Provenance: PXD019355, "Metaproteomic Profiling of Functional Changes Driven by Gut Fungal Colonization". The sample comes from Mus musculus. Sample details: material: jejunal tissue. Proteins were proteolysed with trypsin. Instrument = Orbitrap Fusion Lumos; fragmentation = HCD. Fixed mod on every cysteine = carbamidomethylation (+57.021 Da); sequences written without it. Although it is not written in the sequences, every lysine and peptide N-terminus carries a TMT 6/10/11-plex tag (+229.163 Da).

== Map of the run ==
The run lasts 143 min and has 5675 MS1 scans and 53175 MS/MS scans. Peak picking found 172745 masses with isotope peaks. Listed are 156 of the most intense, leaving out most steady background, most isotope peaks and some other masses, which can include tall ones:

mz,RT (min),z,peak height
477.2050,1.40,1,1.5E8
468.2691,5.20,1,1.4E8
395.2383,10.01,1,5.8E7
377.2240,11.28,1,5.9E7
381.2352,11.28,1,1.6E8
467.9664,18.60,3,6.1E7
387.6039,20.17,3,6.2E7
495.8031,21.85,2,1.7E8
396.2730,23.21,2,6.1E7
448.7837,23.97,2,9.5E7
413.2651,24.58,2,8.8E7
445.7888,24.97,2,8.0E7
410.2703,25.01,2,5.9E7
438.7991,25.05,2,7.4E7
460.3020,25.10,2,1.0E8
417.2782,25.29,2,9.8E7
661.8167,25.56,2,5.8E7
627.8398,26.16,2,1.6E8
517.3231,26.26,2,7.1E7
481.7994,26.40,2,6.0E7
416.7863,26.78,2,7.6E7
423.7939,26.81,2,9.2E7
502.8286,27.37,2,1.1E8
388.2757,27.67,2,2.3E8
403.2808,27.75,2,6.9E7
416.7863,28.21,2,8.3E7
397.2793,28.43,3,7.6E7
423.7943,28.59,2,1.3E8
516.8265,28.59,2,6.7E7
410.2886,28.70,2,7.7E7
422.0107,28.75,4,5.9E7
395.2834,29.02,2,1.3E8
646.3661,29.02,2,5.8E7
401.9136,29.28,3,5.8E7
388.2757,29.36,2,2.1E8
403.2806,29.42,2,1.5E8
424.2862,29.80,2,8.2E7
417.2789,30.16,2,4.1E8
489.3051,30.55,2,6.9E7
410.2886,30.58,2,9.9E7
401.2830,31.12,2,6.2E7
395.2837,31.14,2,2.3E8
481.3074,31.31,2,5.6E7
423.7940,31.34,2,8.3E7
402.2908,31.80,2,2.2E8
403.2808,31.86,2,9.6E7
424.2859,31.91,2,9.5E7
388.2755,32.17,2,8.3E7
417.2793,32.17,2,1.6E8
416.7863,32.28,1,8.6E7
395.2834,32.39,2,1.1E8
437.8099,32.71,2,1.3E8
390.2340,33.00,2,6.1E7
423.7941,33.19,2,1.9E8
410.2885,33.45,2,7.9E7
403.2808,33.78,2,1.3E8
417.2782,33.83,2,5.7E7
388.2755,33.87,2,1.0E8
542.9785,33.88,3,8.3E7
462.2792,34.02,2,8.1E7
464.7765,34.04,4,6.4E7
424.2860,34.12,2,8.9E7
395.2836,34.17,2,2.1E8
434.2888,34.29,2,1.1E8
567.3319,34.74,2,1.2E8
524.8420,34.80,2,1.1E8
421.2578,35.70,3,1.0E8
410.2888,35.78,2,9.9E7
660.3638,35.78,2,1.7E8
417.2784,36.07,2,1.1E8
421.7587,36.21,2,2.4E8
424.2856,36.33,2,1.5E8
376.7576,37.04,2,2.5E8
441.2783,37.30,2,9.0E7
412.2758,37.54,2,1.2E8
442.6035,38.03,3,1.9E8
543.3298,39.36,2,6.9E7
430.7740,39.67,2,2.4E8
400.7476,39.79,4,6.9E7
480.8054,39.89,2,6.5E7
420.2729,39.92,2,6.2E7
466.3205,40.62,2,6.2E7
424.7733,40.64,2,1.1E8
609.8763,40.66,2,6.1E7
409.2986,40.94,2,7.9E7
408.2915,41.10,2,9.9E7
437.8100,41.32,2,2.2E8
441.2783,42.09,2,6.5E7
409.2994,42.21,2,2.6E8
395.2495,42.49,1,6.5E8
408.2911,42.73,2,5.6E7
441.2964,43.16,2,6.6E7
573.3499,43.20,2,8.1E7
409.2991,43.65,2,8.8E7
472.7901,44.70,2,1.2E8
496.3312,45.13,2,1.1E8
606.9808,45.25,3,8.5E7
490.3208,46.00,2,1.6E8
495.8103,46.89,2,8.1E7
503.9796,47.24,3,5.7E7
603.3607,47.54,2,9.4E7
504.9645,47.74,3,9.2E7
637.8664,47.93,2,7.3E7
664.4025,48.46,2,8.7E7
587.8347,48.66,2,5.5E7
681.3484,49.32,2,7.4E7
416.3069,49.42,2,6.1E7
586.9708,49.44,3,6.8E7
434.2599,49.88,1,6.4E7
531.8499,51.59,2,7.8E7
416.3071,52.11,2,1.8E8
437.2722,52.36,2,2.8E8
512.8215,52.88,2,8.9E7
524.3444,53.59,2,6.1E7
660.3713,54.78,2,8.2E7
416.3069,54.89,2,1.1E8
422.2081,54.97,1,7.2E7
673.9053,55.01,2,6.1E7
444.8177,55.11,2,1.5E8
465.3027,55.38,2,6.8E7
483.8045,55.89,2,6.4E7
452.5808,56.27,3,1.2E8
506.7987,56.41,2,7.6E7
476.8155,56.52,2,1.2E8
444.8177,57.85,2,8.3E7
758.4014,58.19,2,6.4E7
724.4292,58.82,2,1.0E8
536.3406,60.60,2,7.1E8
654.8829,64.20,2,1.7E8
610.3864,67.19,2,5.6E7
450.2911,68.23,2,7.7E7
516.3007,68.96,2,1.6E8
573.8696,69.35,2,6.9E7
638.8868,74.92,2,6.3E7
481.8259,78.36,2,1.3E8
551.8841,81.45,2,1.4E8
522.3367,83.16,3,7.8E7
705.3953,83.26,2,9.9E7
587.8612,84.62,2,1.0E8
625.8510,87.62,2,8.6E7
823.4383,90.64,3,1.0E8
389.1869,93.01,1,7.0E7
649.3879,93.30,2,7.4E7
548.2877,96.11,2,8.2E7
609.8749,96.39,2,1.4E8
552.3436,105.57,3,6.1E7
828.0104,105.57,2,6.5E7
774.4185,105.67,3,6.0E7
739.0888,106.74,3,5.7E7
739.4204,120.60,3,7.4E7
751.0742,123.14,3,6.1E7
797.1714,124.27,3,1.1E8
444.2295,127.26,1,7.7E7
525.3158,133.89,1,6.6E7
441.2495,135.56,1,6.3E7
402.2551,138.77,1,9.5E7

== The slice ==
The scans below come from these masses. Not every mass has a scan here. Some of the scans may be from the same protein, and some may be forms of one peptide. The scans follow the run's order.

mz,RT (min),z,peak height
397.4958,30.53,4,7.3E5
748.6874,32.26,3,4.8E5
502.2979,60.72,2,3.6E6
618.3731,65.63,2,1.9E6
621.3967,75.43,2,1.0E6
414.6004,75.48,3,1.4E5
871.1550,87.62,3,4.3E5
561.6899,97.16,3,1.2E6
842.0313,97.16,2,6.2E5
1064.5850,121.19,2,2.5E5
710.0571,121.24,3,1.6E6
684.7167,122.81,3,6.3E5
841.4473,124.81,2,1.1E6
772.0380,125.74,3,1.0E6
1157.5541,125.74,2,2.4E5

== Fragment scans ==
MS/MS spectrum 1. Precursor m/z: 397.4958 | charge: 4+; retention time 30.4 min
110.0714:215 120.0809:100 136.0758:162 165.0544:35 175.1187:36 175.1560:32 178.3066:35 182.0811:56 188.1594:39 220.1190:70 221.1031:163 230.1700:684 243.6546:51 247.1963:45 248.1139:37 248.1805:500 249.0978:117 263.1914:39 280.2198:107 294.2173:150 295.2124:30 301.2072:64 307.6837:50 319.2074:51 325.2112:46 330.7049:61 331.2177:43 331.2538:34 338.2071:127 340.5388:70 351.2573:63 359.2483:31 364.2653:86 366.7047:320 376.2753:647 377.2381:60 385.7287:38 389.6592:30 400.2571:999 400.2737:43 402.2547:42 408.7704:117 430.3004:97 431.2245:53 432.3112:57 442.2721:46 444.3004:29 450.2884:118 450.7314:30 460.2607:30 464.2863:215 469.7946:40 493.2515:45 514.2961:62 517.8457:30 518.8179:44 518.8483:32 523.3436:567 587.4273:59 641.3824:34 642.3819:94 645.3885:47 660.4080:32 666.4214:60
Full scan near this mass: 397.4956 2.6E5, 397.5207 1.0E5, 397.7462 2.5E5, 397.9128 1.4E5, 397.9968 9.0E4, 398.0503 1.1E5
Best candidate: KPDQHFK (good)
Peak identities: 376.2753: y1+, 523.3436: y2+, 660.4080: y3+, 330.7049: y3++, 587.4273: b1+, 294.2173: b1++, 400.2571: b3++, 464.2863: b4++, 359.2483: y1-NH3+, 110.0714: imm H, 120.0809: imm F, 230.1700: intact tag

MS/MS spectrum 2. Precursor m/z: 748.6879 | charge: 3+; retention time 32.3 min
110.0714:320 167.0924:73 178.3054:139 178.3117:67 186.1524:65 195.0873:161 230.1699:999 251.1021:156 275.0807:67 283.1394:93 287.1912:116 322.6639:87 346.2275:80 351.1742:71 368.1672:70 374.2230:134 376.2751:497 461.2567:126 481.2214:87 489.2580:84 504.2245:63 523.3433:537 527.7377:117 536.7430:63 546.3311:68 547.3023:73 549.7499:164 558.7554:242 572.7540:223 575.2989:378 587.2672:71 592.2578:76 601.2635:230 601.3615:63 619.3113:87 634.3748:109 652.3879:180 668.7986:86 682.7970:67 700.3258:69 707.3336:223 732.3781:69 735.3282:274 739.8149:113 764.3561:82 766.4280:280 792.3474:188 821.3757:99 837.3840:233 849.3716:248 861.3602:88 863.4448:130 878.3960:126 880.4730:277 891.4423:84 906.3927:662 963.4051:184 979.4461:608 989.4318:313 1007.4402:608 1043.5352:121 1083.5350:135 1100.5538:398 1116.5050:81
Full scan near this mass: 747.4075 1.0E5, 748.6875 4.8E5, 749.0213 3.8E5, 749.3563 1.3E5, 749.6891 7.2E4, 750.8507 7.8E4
Best candidate: GSSNCGGGTHGYNNEFK (firm)
Peak identities: 376.2751: y1+, 523.3433: y2+, 652.3879: y3+, 766.4280: y4+, 880.4730: y5+, 1043.5352: y6+, 1100.5538: y7+, 619.3113: y8++, 287.1912: b1+, 374.2230: b2+, 461.2567: b3+, 575.2989: b4+, 735.3282: b5+, 792.3474: b6+, 849.3716: b7+, 906.3927: b8+, 1007.4402: b9+, 572.7540: b10++, 601.2635: b11++, 682.7970: b12++, 739.8149: b13++, 861.3602: b15++, 634.3748: y3-H2O+, 863.4448: y5-NH3+, 1083.5350: y7-NH3+, 989.4318: b9-H2O+, 592.2578: b11-H2O++, 346.2275: a2+, 547.3023: a4+, 707.3336: a5+, 764.3561: a6+, 821.3757: a7+, 878.3960: a8+, 979.4461: a9+, 167.0924: internal-HG-CO, 195.0873: internal-HG, 275.0807: internal-NC, 110.0714: imm H, 230.1699: intact tag

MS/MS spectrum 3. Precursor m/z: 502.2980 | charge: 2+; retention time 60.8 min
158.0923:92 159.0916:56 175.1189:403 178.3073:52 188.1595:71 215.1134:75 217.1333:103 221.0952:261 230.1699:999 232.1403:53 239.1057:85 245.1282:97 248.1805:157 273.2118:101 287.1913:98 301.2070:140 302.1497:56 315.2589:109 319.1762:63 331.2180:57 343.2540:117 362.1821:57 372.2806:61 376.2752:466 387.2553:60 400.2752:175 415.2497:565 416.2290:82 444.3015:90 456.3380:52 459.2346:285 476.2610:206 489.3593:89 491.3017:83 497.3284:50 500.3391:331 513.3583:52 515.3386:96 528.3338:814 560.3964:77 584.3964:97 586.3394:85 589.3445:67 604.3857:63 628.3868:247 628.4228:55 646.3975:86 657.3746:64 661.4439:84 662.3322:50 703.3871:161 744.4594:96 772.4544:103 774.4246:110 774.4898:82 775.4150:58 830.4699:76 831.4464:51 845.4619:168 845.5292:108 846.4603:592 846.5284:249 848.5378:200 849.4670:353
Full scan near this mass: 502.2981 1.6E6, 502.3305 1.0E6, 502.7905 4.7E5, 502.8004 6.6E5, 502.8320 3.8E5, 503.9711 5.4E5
Best candidate: ANLPFGR (good)
Peak identities: 175.1189: y1+, 232.1403: y2+, 476.2610: y4+, 589.3445: y5+, 703.3871: y6+, 301.2070: b1+, 415.2497: b2+, 528.3338: b3+, 772.4544: b5+, 158.0923: y1-NH3+, 215.1134: y2-NH3+, 362.1821: y3-NH3+, 459.2346: y4-NH3+, 273.2118: a1+, 387.2553: a2+, 500.3391: a3+, 744.4594: a5+, 302.1497: internal-PFG, 230.1699: intact tag

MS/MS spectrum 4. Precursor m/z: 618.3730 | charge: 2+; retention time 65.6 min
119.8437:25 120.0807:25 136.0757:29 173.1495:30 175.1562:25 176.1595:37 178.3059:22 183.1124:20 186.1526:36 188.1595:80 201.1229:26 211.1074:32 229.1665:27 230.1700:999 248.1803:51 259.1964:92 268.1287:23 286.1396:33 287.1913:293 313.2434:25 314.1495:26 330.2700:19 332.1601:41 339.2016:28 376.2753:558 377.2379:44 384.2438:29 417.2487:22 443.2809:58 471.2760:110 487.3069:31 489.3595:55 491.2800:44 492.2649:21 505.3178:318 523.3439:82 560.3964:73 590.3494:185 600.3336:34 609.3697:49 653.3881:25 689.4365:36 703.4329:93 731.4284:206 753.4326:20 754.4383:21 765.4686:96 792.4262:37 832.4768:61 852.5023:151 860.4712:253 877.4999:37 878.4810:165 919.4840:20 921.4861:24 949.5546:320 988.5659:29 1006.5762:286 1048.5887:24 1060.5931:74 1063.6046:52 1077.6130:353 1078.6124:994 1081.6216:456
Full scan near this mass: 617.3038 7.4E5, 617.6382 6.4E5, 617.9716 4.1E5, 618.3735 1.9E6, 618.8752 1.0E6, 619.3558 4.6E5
Best candidate: GPSFIEK (good)
Peak identities: 376.2753: y1+, 505.3178: y2+, 765.4686: y4+, 852.5023: y5+, 949.5546: y6+, 287.1913: b1+, 384.2438: b2+, 471.2760: b3+, 731.4284: b5+, 860.4712: b6+, 487.3069: y2-H2O+, 600.3336: b4-H2O+, 259.1964: a1+, 443.2809: a3+, 703.4329: a5+, 832.4768: a6+, 609.3697: parent-H2O++, 314.1495: internal-PSF-H2O, 332.1601: internal-PSF, 120.0807: imm F, 230.1700: intact tag

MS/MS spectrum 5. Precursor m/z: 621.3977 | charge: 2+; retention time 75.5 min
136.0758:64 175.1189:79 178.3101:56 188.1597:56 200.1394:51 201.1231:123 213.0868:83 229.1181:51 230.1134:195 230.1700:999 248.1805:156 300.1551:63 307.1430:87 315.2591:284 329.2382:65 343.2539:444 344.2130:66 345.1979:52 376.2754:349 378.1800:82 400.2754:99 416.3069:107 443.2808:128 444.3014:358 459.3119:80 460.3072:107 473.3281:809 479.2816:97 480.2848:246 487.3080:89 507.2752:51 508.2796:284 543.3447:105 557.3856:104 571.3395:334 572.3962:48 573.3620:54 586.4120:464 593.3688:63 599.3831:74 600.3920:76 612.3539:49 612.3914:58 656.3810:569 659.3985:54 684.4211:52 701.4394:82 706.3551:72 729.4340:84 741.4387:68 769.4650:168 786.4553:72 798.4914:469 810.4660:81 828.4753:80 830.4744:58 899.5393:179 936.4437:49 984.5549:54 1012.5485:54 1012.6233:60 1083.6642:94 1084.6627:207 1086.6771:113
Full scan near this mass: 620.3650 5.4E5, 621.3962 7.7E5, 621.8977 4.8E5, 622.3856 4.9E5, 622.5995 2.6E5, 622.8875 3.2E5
Best candidate: LTPDLPK (firm)
Peak identities: 376.2754: y1+, 473.3281: y2+, 586.4120: y3+, 701.4394: y4+, 798.4914: y5+, 899.5393: y6+, 343.2539: b1+, 444.3014: b2+, 656.3810: b4+, 769.4650: b5+, 315.2591: a1+, 416.3069: a2+, 612.3914: parent-H2O++, 201.1231: internal-DL-CO, 213.0868: internal-PD, 229.1181: internal-DL, 230.1700: intact tag

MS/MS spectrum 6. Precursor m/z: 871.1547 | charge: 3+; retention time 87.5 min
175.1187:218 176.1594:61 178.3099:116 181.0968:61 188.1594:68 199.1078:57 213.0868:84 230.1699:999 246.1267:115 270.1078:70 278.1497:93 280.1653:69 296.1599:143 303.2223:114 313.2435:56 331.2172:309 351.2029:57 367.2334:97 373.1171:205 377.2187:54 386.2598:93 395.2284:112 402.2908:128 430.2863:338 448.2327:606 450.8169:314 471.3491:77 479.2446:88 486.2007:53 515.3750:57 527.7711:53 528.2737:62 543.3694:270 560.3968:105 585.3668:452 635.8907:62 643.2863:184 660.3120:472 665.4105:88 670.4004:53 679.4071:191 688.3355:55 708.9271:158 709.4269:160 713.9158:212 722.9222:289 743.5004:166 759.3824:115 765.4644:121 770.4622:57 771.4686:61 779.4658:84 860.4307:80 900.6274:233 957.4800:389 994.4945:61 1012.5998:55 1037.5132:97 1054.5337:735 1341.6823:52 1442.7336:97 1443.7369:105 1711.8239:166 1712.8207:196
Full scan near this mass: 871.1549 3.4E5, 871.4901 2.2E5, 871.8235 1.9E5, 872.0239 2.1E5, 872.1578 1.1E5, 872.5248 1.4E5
Best candidate: TVLKPGDTSSLPPTVPDCLR (firm)
Peak identities: 175.1187: y1+, 448.2327: y3+, 660.3120: y5+, 759.3824: y6+, 860.4307: y7+, 957.4800: y8+, 479.2446: y8++, 1054.5337: y9+, 527.7711: y9++, 1341.6823: y12+, 1442.7336: y13+, 1711.8239: y16+, 331.2172: b1+, 430.2863: b2+, 543.3694: b3+, 900.6274: b4+, 450.8169: b4++, 585.3668: b7++, 635.8907: b8++, 679.4071: b9++, 722.9222: b10++, 779.4658: b11++, 643.2863: y5-NH3+, 1037.5132: y9-NH3+, 670.4004: b9-H2O++, 713.9158: b10-H2O++, 770.4622: b11-H2O++, 303.2223: a1+, 402.2908: a2+, 515.3750: a3+, 181.0968: internal-PT-H2O, 199.1078: internal-PT, 213.0868: internal-PD, 270.1078: internal-PGD, 278.1497: internal-PPT-H2O, 296.1599: internal-PPT, 373.1171: internal-PDC, 395.2284: internal-SLPP, 471.3491: internal-LK, 486.2007: internal-PDCL, 230.1699: intact tag, 528.2737: y9++ isotope, 1443.7369: y13+ isotope, 1712.8207: y16+ isotope

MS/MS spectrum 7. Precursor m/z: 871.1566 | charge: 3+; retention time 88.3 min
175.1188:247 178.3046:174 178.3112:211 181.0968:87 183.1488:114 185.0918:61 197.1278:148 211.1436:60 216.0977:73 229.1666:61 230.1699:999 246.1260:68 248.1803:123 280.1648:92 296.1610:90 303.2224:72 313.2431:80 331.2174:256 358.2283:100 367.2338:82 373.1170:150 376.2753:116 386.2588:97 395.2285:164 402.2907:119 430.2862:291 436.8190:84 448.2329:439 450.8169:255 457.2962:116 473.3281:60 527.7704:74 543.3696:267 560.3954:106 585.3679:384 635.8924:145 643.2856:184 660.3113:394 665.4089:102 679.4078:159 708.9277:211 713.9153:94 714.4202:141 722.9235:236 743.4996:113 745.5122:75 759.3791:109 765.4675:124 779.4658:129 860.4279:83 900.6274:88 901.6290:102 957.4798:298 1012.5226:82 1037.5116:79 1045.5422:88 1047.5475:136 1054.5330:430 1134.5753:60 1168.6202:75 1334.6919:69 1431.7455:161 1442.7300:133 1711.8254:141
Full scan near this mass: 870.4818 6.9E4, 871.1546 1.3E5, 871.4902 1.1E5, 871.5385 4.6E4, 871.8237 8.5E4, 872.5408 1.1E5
Same precursor as scan 6. The peaks in common include scan 6's y5+, y6+, y7+, y8+, y9+, y9++, y13+ and y16+.
Best candidate: TVLKPGDTSSLPPTVPDCLR (firm)
Peak identities: 175.1188: y1+, 448.2329: y3+, 660.3113: y5+, 759.3791: y6+, 860.4279: y7+, 957.4798: y8+, 1054.5330: y9+, 527.7704: y9++, 1442.7300: y13+, 1711.8254: y16+, 331.2174: b1+, 430.2862: b2+, 543.3696: b3+, 900.6274: b4+, 450.8169: b4++, 585.3679: b7++, 635.8924: b8++, 679.4078: b9++, 722.9235: b10++, 779.4658: b11++, 643.2856: y5-NH3+, 1037.5116: y9-NH3+, 713.9153: b10-H2O++, 303.2224: a1+, 402.2907: a2+, 183.1488: internal-LP-CO, 197.1278: internal-VP, 211.1436: internal-LP, 296.1610: internal-PPT, 373.1170: internal-PDC, 395.2285: internal-SLPP, 230.1699: intact tag, 714.4202: b10-H2O++ isotope

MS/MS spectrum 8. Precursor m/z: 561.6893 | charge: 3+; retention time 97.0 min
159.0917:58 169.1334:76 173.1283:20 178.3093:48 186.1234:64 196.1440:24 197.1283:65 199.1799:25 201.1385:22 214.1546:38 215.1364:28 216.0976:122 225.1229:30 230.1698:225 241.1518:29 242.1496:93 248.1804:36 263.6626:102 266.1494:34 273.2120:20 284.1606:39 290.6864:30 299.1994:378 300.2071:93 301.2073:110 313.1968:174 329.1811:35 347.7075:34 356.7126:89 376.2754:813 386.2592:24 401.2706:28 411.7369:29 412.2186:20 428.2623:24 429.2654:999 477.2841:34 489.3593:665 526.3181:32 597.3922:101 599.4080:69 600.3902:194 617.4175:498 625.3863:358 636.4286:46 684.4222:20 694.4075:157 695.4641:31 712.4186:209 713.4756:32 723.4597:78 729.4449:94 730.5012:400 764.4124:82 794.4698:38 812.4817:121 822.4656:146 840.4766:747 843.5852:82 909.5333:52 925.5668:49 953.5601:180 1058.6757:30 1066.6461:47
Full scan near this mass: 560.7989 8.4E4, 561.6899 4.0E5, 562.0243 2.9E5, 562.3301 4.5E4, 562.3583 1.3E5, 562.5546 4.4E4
Best candidate: AQPVSQILQLK (firm)
Peak identities: 376.2754: y1+, 489.3593: y2+, 617.4175: y3+, 730.5012: y4+, 843.5852: y5+, 1058.6757: y7+, 301.2073: b1+, 429.2654: b2+, 526.3181: b3+, 625.3863: b4+, 712.4186: b5+, 840.4766: b6+, 953.5601: b7+, 1066.6461: b8+, 599.4080: y3-H2O+, 600.3902: y3-NH3+, 713.4756: y4-NH3+, 694.4075: b5-H2O+, 822.4656: b6-H2O+, 273.2120: a1+, 401.2706: a2+, 597.3922: a4+, 684.4222: a5+, 812.4817: a6+, 925.5668: a7+, 169.1334: internal-PV-CO, 197.1283: internal-PV, 214.1546: internal-QI-CO, 216.0976: internal-SQ, 242.1496: internal-QI, 266.1494: internal-PVS-H2O, 284.1606: internal-PVS, 329.1811: internal-SQI, 412.2186: internal-QPVS, 230.1698: intact tag

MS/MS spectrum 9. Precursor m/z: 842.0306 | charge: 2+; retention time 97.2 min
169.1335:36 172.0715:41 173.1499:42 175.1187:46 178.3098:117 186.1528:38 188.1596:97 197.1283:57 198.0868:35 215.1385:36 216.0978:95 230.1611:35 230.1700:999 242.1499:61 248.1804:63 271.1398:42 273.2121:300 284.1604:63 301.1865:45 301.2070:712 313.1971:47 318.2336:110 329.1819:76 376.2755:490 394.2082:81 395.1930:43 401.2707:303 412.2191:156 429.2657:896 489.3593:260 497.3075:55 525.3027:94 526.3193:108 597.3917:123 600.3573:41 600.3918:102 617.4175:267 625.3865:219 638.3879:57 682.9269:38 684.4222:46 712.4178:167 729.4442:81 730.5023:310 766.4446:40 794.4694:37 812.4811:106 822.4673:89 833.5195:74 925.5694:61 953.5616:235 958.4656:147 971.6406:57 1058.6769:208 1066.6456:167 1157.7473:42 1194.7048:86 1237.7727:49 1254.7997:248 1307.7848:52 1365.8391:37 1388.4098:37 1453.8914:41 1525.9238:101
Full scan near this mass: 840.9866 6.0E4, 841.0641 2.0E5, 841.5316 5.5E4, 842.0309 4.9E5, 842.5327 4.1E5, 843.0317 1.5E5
The same neutral mass as scan 8, at another charge and at about the same time. Shared peaks include that scan's b5+, b7+, b8+, y1+, y2+, y3+, y4+ and y7+.
Best candidate: AQPVSQILQLK (firm)
Peak identities: 376.2755: y1+, 489.3593: y2+, 617.4175: y3+, 730.5023: y4+, 971.6406: y6+, 1058.6769: y7+, 1157.7473: y8+, 1254.7997: y9+, 301.2070: b1+, 429.2657: b2+, 526.3193: b3+, 625.3865: b4+, 712.4178: b5+, 953.5616: b7+, 1066.6456: b8+, 1194.7048: b9+, 1307.7848: b10+, 600.3918: y3-NH3+, 1237.7727: y9-NH3+, 1365.8391: y10-NH3+, 682.9269: y10-H2O++, 822.4673: b6-H2O+, 273.2121: a1+, 401.2707: a2+, 597.3917: a4+, 684.4222: a5+, 925.5694: a7+, 833.5195: parent-NH3++, 169.1335: internal-PV-CO, 197.1283: internal-PV, 198.0868: internal-SQ-H2O, 216.0978: internal-SQ, 242.1499: internal-QI, 284.1604: internal-PVS, 329.1819: internal-SQI, 412.2191: internal-QPVS, 525.3027: internal-PVSQI, 638.3879: internal-PVSQIL, 230.1700: intact tag

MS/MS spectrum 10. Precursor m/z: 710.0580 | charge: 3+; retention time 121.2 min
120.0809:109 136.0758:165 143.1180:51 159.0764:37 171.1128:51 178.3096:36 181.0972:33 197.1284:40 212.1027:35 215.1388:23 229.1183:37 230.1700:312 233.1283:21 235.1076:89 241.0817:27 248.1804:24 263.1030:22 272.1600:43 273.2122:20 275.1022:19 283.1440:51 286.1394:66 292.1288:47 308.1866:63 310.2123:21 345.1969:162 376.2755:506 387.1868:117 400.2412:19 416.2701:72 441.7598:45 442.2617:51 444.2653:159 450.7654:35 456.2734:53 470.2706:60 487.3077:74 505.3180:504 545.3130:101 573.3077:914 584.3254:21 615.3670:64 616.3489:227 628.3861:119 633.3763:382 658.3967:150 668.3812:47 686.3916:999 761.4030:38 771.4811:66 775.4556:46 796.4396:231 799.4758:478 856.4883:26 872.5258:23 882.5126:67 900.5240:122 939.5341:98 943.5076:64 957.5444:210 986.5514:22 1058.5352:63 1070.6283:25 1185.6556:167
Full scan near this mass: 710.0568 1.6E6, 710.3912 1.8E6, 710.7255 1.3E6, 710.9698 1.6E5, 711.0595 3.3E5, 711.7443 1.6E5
Best candidate: DVELLTGLDFYQEK (firm)
Peak identities: 376.2755: y1+, 505.3180: y2+, 633.3763: y3+, 796.4396: y4+, 943.5076: y5+, 1058.5352: y6+, 345.1969: b1+, 444.2653: b2+, 573.3077: b3+, 686.3916: b4+, 799.4758: b5+, 900.5240: b6+, 957.5444: b7+, 1070.6283: b8+, 1185.6556: b9+, 487.3077: y2-H2O+, 615.3670: y3-H2O+, 616.3489: y3-NH3+, 308.1866: y3-H2O++, 668.3812: b4-H2O+, 882.5126: b6-H2O+, 939.5341: b7-H2O+, 416.2701: a2+, 545.3130: a3+, 658.3967: a4+, 771.4811: a5+, 872.5258: a6+, 143.1180: internal-GL-CO, 159.0764: internal-TG, 171.1128: internal-GL, 197.1284: internal-LT-H2O, 215.1388: internal-LT, 229.1183: internal-VE, 235.1076: internal-DF-CO, 263.1030: internal-DF, 272.1600: internal-LTG, 286.1394: internal-GLD, 292.1288: internal-YQ, 387.1868: internal-TGLD, 120.0809: imm F, 136.0758: imm Y, 230.1700: intact tag

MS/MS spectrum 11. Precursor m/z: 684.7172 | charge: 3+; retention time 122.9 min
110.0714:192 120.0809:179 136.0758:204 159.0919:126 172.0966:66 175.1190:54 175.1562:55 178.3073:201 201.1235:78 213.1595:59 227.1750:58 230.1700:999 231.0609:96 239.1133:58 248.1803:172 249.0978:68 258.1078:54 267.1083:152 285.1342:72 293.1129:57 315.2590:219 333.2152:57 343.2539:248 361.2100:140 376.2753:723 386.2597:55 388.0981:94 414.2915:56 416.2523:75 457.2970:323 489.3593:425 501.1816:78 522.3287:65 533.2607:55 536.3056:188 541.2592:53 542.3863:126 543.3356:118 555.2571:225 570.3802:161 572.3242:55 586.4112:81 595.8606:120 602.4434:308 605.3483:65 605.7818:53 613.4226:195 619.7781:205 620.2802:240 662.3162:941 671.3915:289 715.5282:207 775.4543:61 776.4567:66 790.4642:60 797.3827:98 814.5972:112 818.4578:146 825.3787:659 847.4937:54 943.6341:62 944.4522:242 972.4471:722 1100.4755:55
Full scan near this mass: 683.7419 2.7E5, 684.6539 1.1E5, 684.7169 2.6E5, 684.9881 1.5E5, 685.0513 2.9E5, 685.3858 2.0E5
Best candidate: MWDYFHEVLLIK (firm)
Peak identities: 376.2753: y1+, 489.3593: y2+, 602.4434: y3+, 715.5282: y4+, 814.5972: y5+, 943.6341: y6+, 361.2100: b1+, 662.3162: b3+, 825.3787: b4+, 972.4471: b5+, 555.2571: b6++, 619.7781: b7++, 333.2152: a1+, 797.3827: a4+, 944.4522: a5+, 213.1595: internal-VL, 227.1750: internal-LL, 239.1133: internal-HE-CO, 249.0978: internal-HE-H2O, 267.1083: internal-HE, 285.1342: internal-FH, 110.0714: imm H, 120.0809: imm F, 136.0758: imm Y, 159.0919: imm W, 230.1700: intact tag, 620.2802: b7++ isotope

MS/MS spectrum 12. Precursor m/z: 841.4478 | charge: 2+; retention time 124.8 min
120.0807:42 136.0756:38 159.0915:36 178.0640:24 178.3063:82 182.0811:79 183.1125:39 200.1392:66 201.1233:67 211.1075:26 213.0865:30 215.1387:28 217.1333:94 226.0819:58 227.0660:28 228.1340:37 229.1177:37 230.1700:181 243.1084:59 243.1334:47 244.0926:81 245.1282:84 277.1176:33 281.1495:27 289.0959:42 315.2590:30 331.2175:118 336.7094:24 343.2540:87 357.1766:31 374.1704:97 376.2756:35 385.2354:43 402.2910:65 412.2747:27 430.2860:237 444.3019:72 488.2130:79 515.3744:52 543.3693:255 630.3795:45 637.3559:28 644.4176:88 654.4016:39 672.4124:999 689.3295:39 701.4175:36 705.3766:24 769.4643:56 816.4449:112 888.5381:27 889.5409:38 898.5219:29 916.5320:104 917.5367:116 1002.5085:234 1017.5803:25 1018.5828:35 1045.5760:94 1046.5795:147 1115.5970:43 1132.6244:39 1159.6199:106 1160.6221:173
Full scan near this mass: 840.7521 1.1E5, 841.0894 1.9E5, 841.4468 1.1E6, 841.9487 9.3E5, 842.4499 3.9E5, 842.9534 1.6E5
Best candidate: TVIEPFENIEVY (firm)
Peak identities: 182.0811: y1+, 281.1495: y2+, 331.2175: b1+, 430.2860: b2+, 543.3693: b3+, 672.4124: b4+, 769.4643: b5+, 916.5320: b6+, 1045.5760: b7+, 1159.6199: b8+, 412.2747: b2-H2O+, 654.4016: b4-H2O+, 898.5219: b6-H2O+, 402.2910: a2+, 515.3744: a3+, 644.4176: a4+, 888.5381: a6+, 1017.5803: a7+, 200.1392: internal-NI-CO, 201.1233: internal-EV-CO, 211.1075: internal-EV-H2O, 215.1387: internal-IE-CO, 217.1333: internal-PF-CO, 226.0819: internal-EN-H2O, 228.1340: internal-NI, 229.1177: internal-EV, 243.1334: internal-IE, 244.0926: internal-EN, 245.1282: internal-PF, 277.1176: internal-FE, 357.1766: internal-ENI, 374.1704: internal-EPF, 488.2130: internal-PFEN, 120.0807: imm F, 136.0756: imm Y, 230.1700: intact tag, 917.5367: b6+ isotope

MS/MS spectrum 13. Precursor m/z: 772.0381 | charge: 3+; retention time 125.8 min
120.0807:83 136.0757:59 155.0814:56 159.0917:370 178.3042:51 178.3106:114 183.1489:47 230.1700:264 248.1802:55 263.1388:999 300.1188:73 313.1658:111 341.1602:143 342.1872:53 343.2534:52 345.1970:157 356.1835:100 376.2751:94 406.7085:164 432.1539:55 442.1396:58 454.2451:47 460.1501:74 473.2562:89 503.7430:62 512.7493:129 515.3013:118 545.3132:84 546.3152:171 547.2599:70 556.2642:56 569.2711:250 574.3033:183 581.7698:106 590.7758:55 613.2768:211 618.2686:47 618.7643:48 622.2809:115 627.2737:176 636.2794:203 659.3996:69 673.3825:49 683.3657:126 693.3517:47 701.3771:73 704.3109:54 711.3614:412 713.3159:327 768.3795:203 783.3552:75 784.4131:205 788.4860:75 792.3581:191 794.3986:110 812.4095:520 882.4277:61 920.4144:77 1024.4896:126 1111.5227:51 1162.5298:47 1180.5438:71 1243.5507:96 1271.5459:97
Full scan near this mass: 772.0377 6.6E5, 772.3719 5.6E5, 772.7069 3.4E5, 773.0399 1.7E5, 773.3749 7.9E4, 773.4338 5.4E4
Best candidate: DQTHTPDSCPGWLDVLPF (firm)
Peak identities: 263.1388: y2+, 345.1970: b1+, 473.2562: b2+, 574.3033: b3+, 711.3614: b4+, 356.1835: b4++, 812.4095: b5+, 406.7085: b5++, 1024.4896: b7+, 512.7493: b7++, 1111.5227: b8+, 556.2642: b8++, 1271.5459: b9+, 636.2794: b9++, 713.3159: b11++, 920.4144: b14++, 693.3517: b4-H2O+, 794.3986: b5-H2O+, 503.7430: b7-H2O++, 547.2599: b8-H2O++, 627.2737: b9-H2O++, 704.3109: b11-H2O++, 683.3657: a4+, 784.4131: a5+, 1243.5507: a9+, 155.0814: internal-PG, 300.1188: internal-PDS, 341.1602: internal-PGW, 454.2451: internal-PGWL, 460.1501: internal-PDSC, 569.2711: internal-PGWLD, 120.0807: imm F, 159.0917: imm W, 230.1700: intact tag

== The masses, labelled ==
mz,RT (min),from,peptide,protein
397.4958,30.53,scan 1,KPDQHFK,Enpp3 (or a close relative)
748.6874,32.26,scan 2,GSSNCGGGTHGYNNEFK,Enpp3
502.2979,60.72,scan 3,ANLPFGR,Enpp3
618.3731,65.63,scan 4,GPSFIEK,Enpp3
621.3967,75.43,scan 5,LTPDLPK,Enpp3
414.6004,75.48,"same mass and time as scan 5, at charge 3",LTPDLPK,Enpp3
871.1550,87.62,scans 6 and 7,TVLKPGDTSSLPPTVPDCLR,Enpp3
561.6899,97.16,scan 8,AQPVSQILQLK,Enpp3
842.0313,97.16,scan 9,AQPVSQILQLK,Enpp3
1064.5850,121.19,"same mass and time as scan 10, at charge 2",DVELLTGLDFYQEK,Enpp3
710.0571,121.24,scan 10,DVELLTGLDFYQEK,Enpp3
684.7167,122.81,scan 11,MWDYFHEVLLIK,Enpp3
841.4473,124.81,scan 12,TVIEPFENIEVY,Enpp3
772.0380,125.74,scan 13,DQTHTPDSCPGWLDVLPF,Enpp3
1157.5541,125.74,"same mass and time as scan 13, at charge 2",DQTHTPDSCPGWLDVLPF,Enpp3

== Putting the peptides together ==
- Scans 1, 2, 3, 4, 5, 6, 7, 8, 9, 10, 11, 12 and 13: 11 peptides of Ectonucleotide pyrophosphatase/phosphodiesterase family member 3 (Enpp3, Q6DYE8). These scans cover residues 430-436, 439-445, 473-489, 499-517, 606-612, 647-666, 723-734, 788-805 and 840-864 of its 874 residues. 1 of the peptides could also come from a close relative.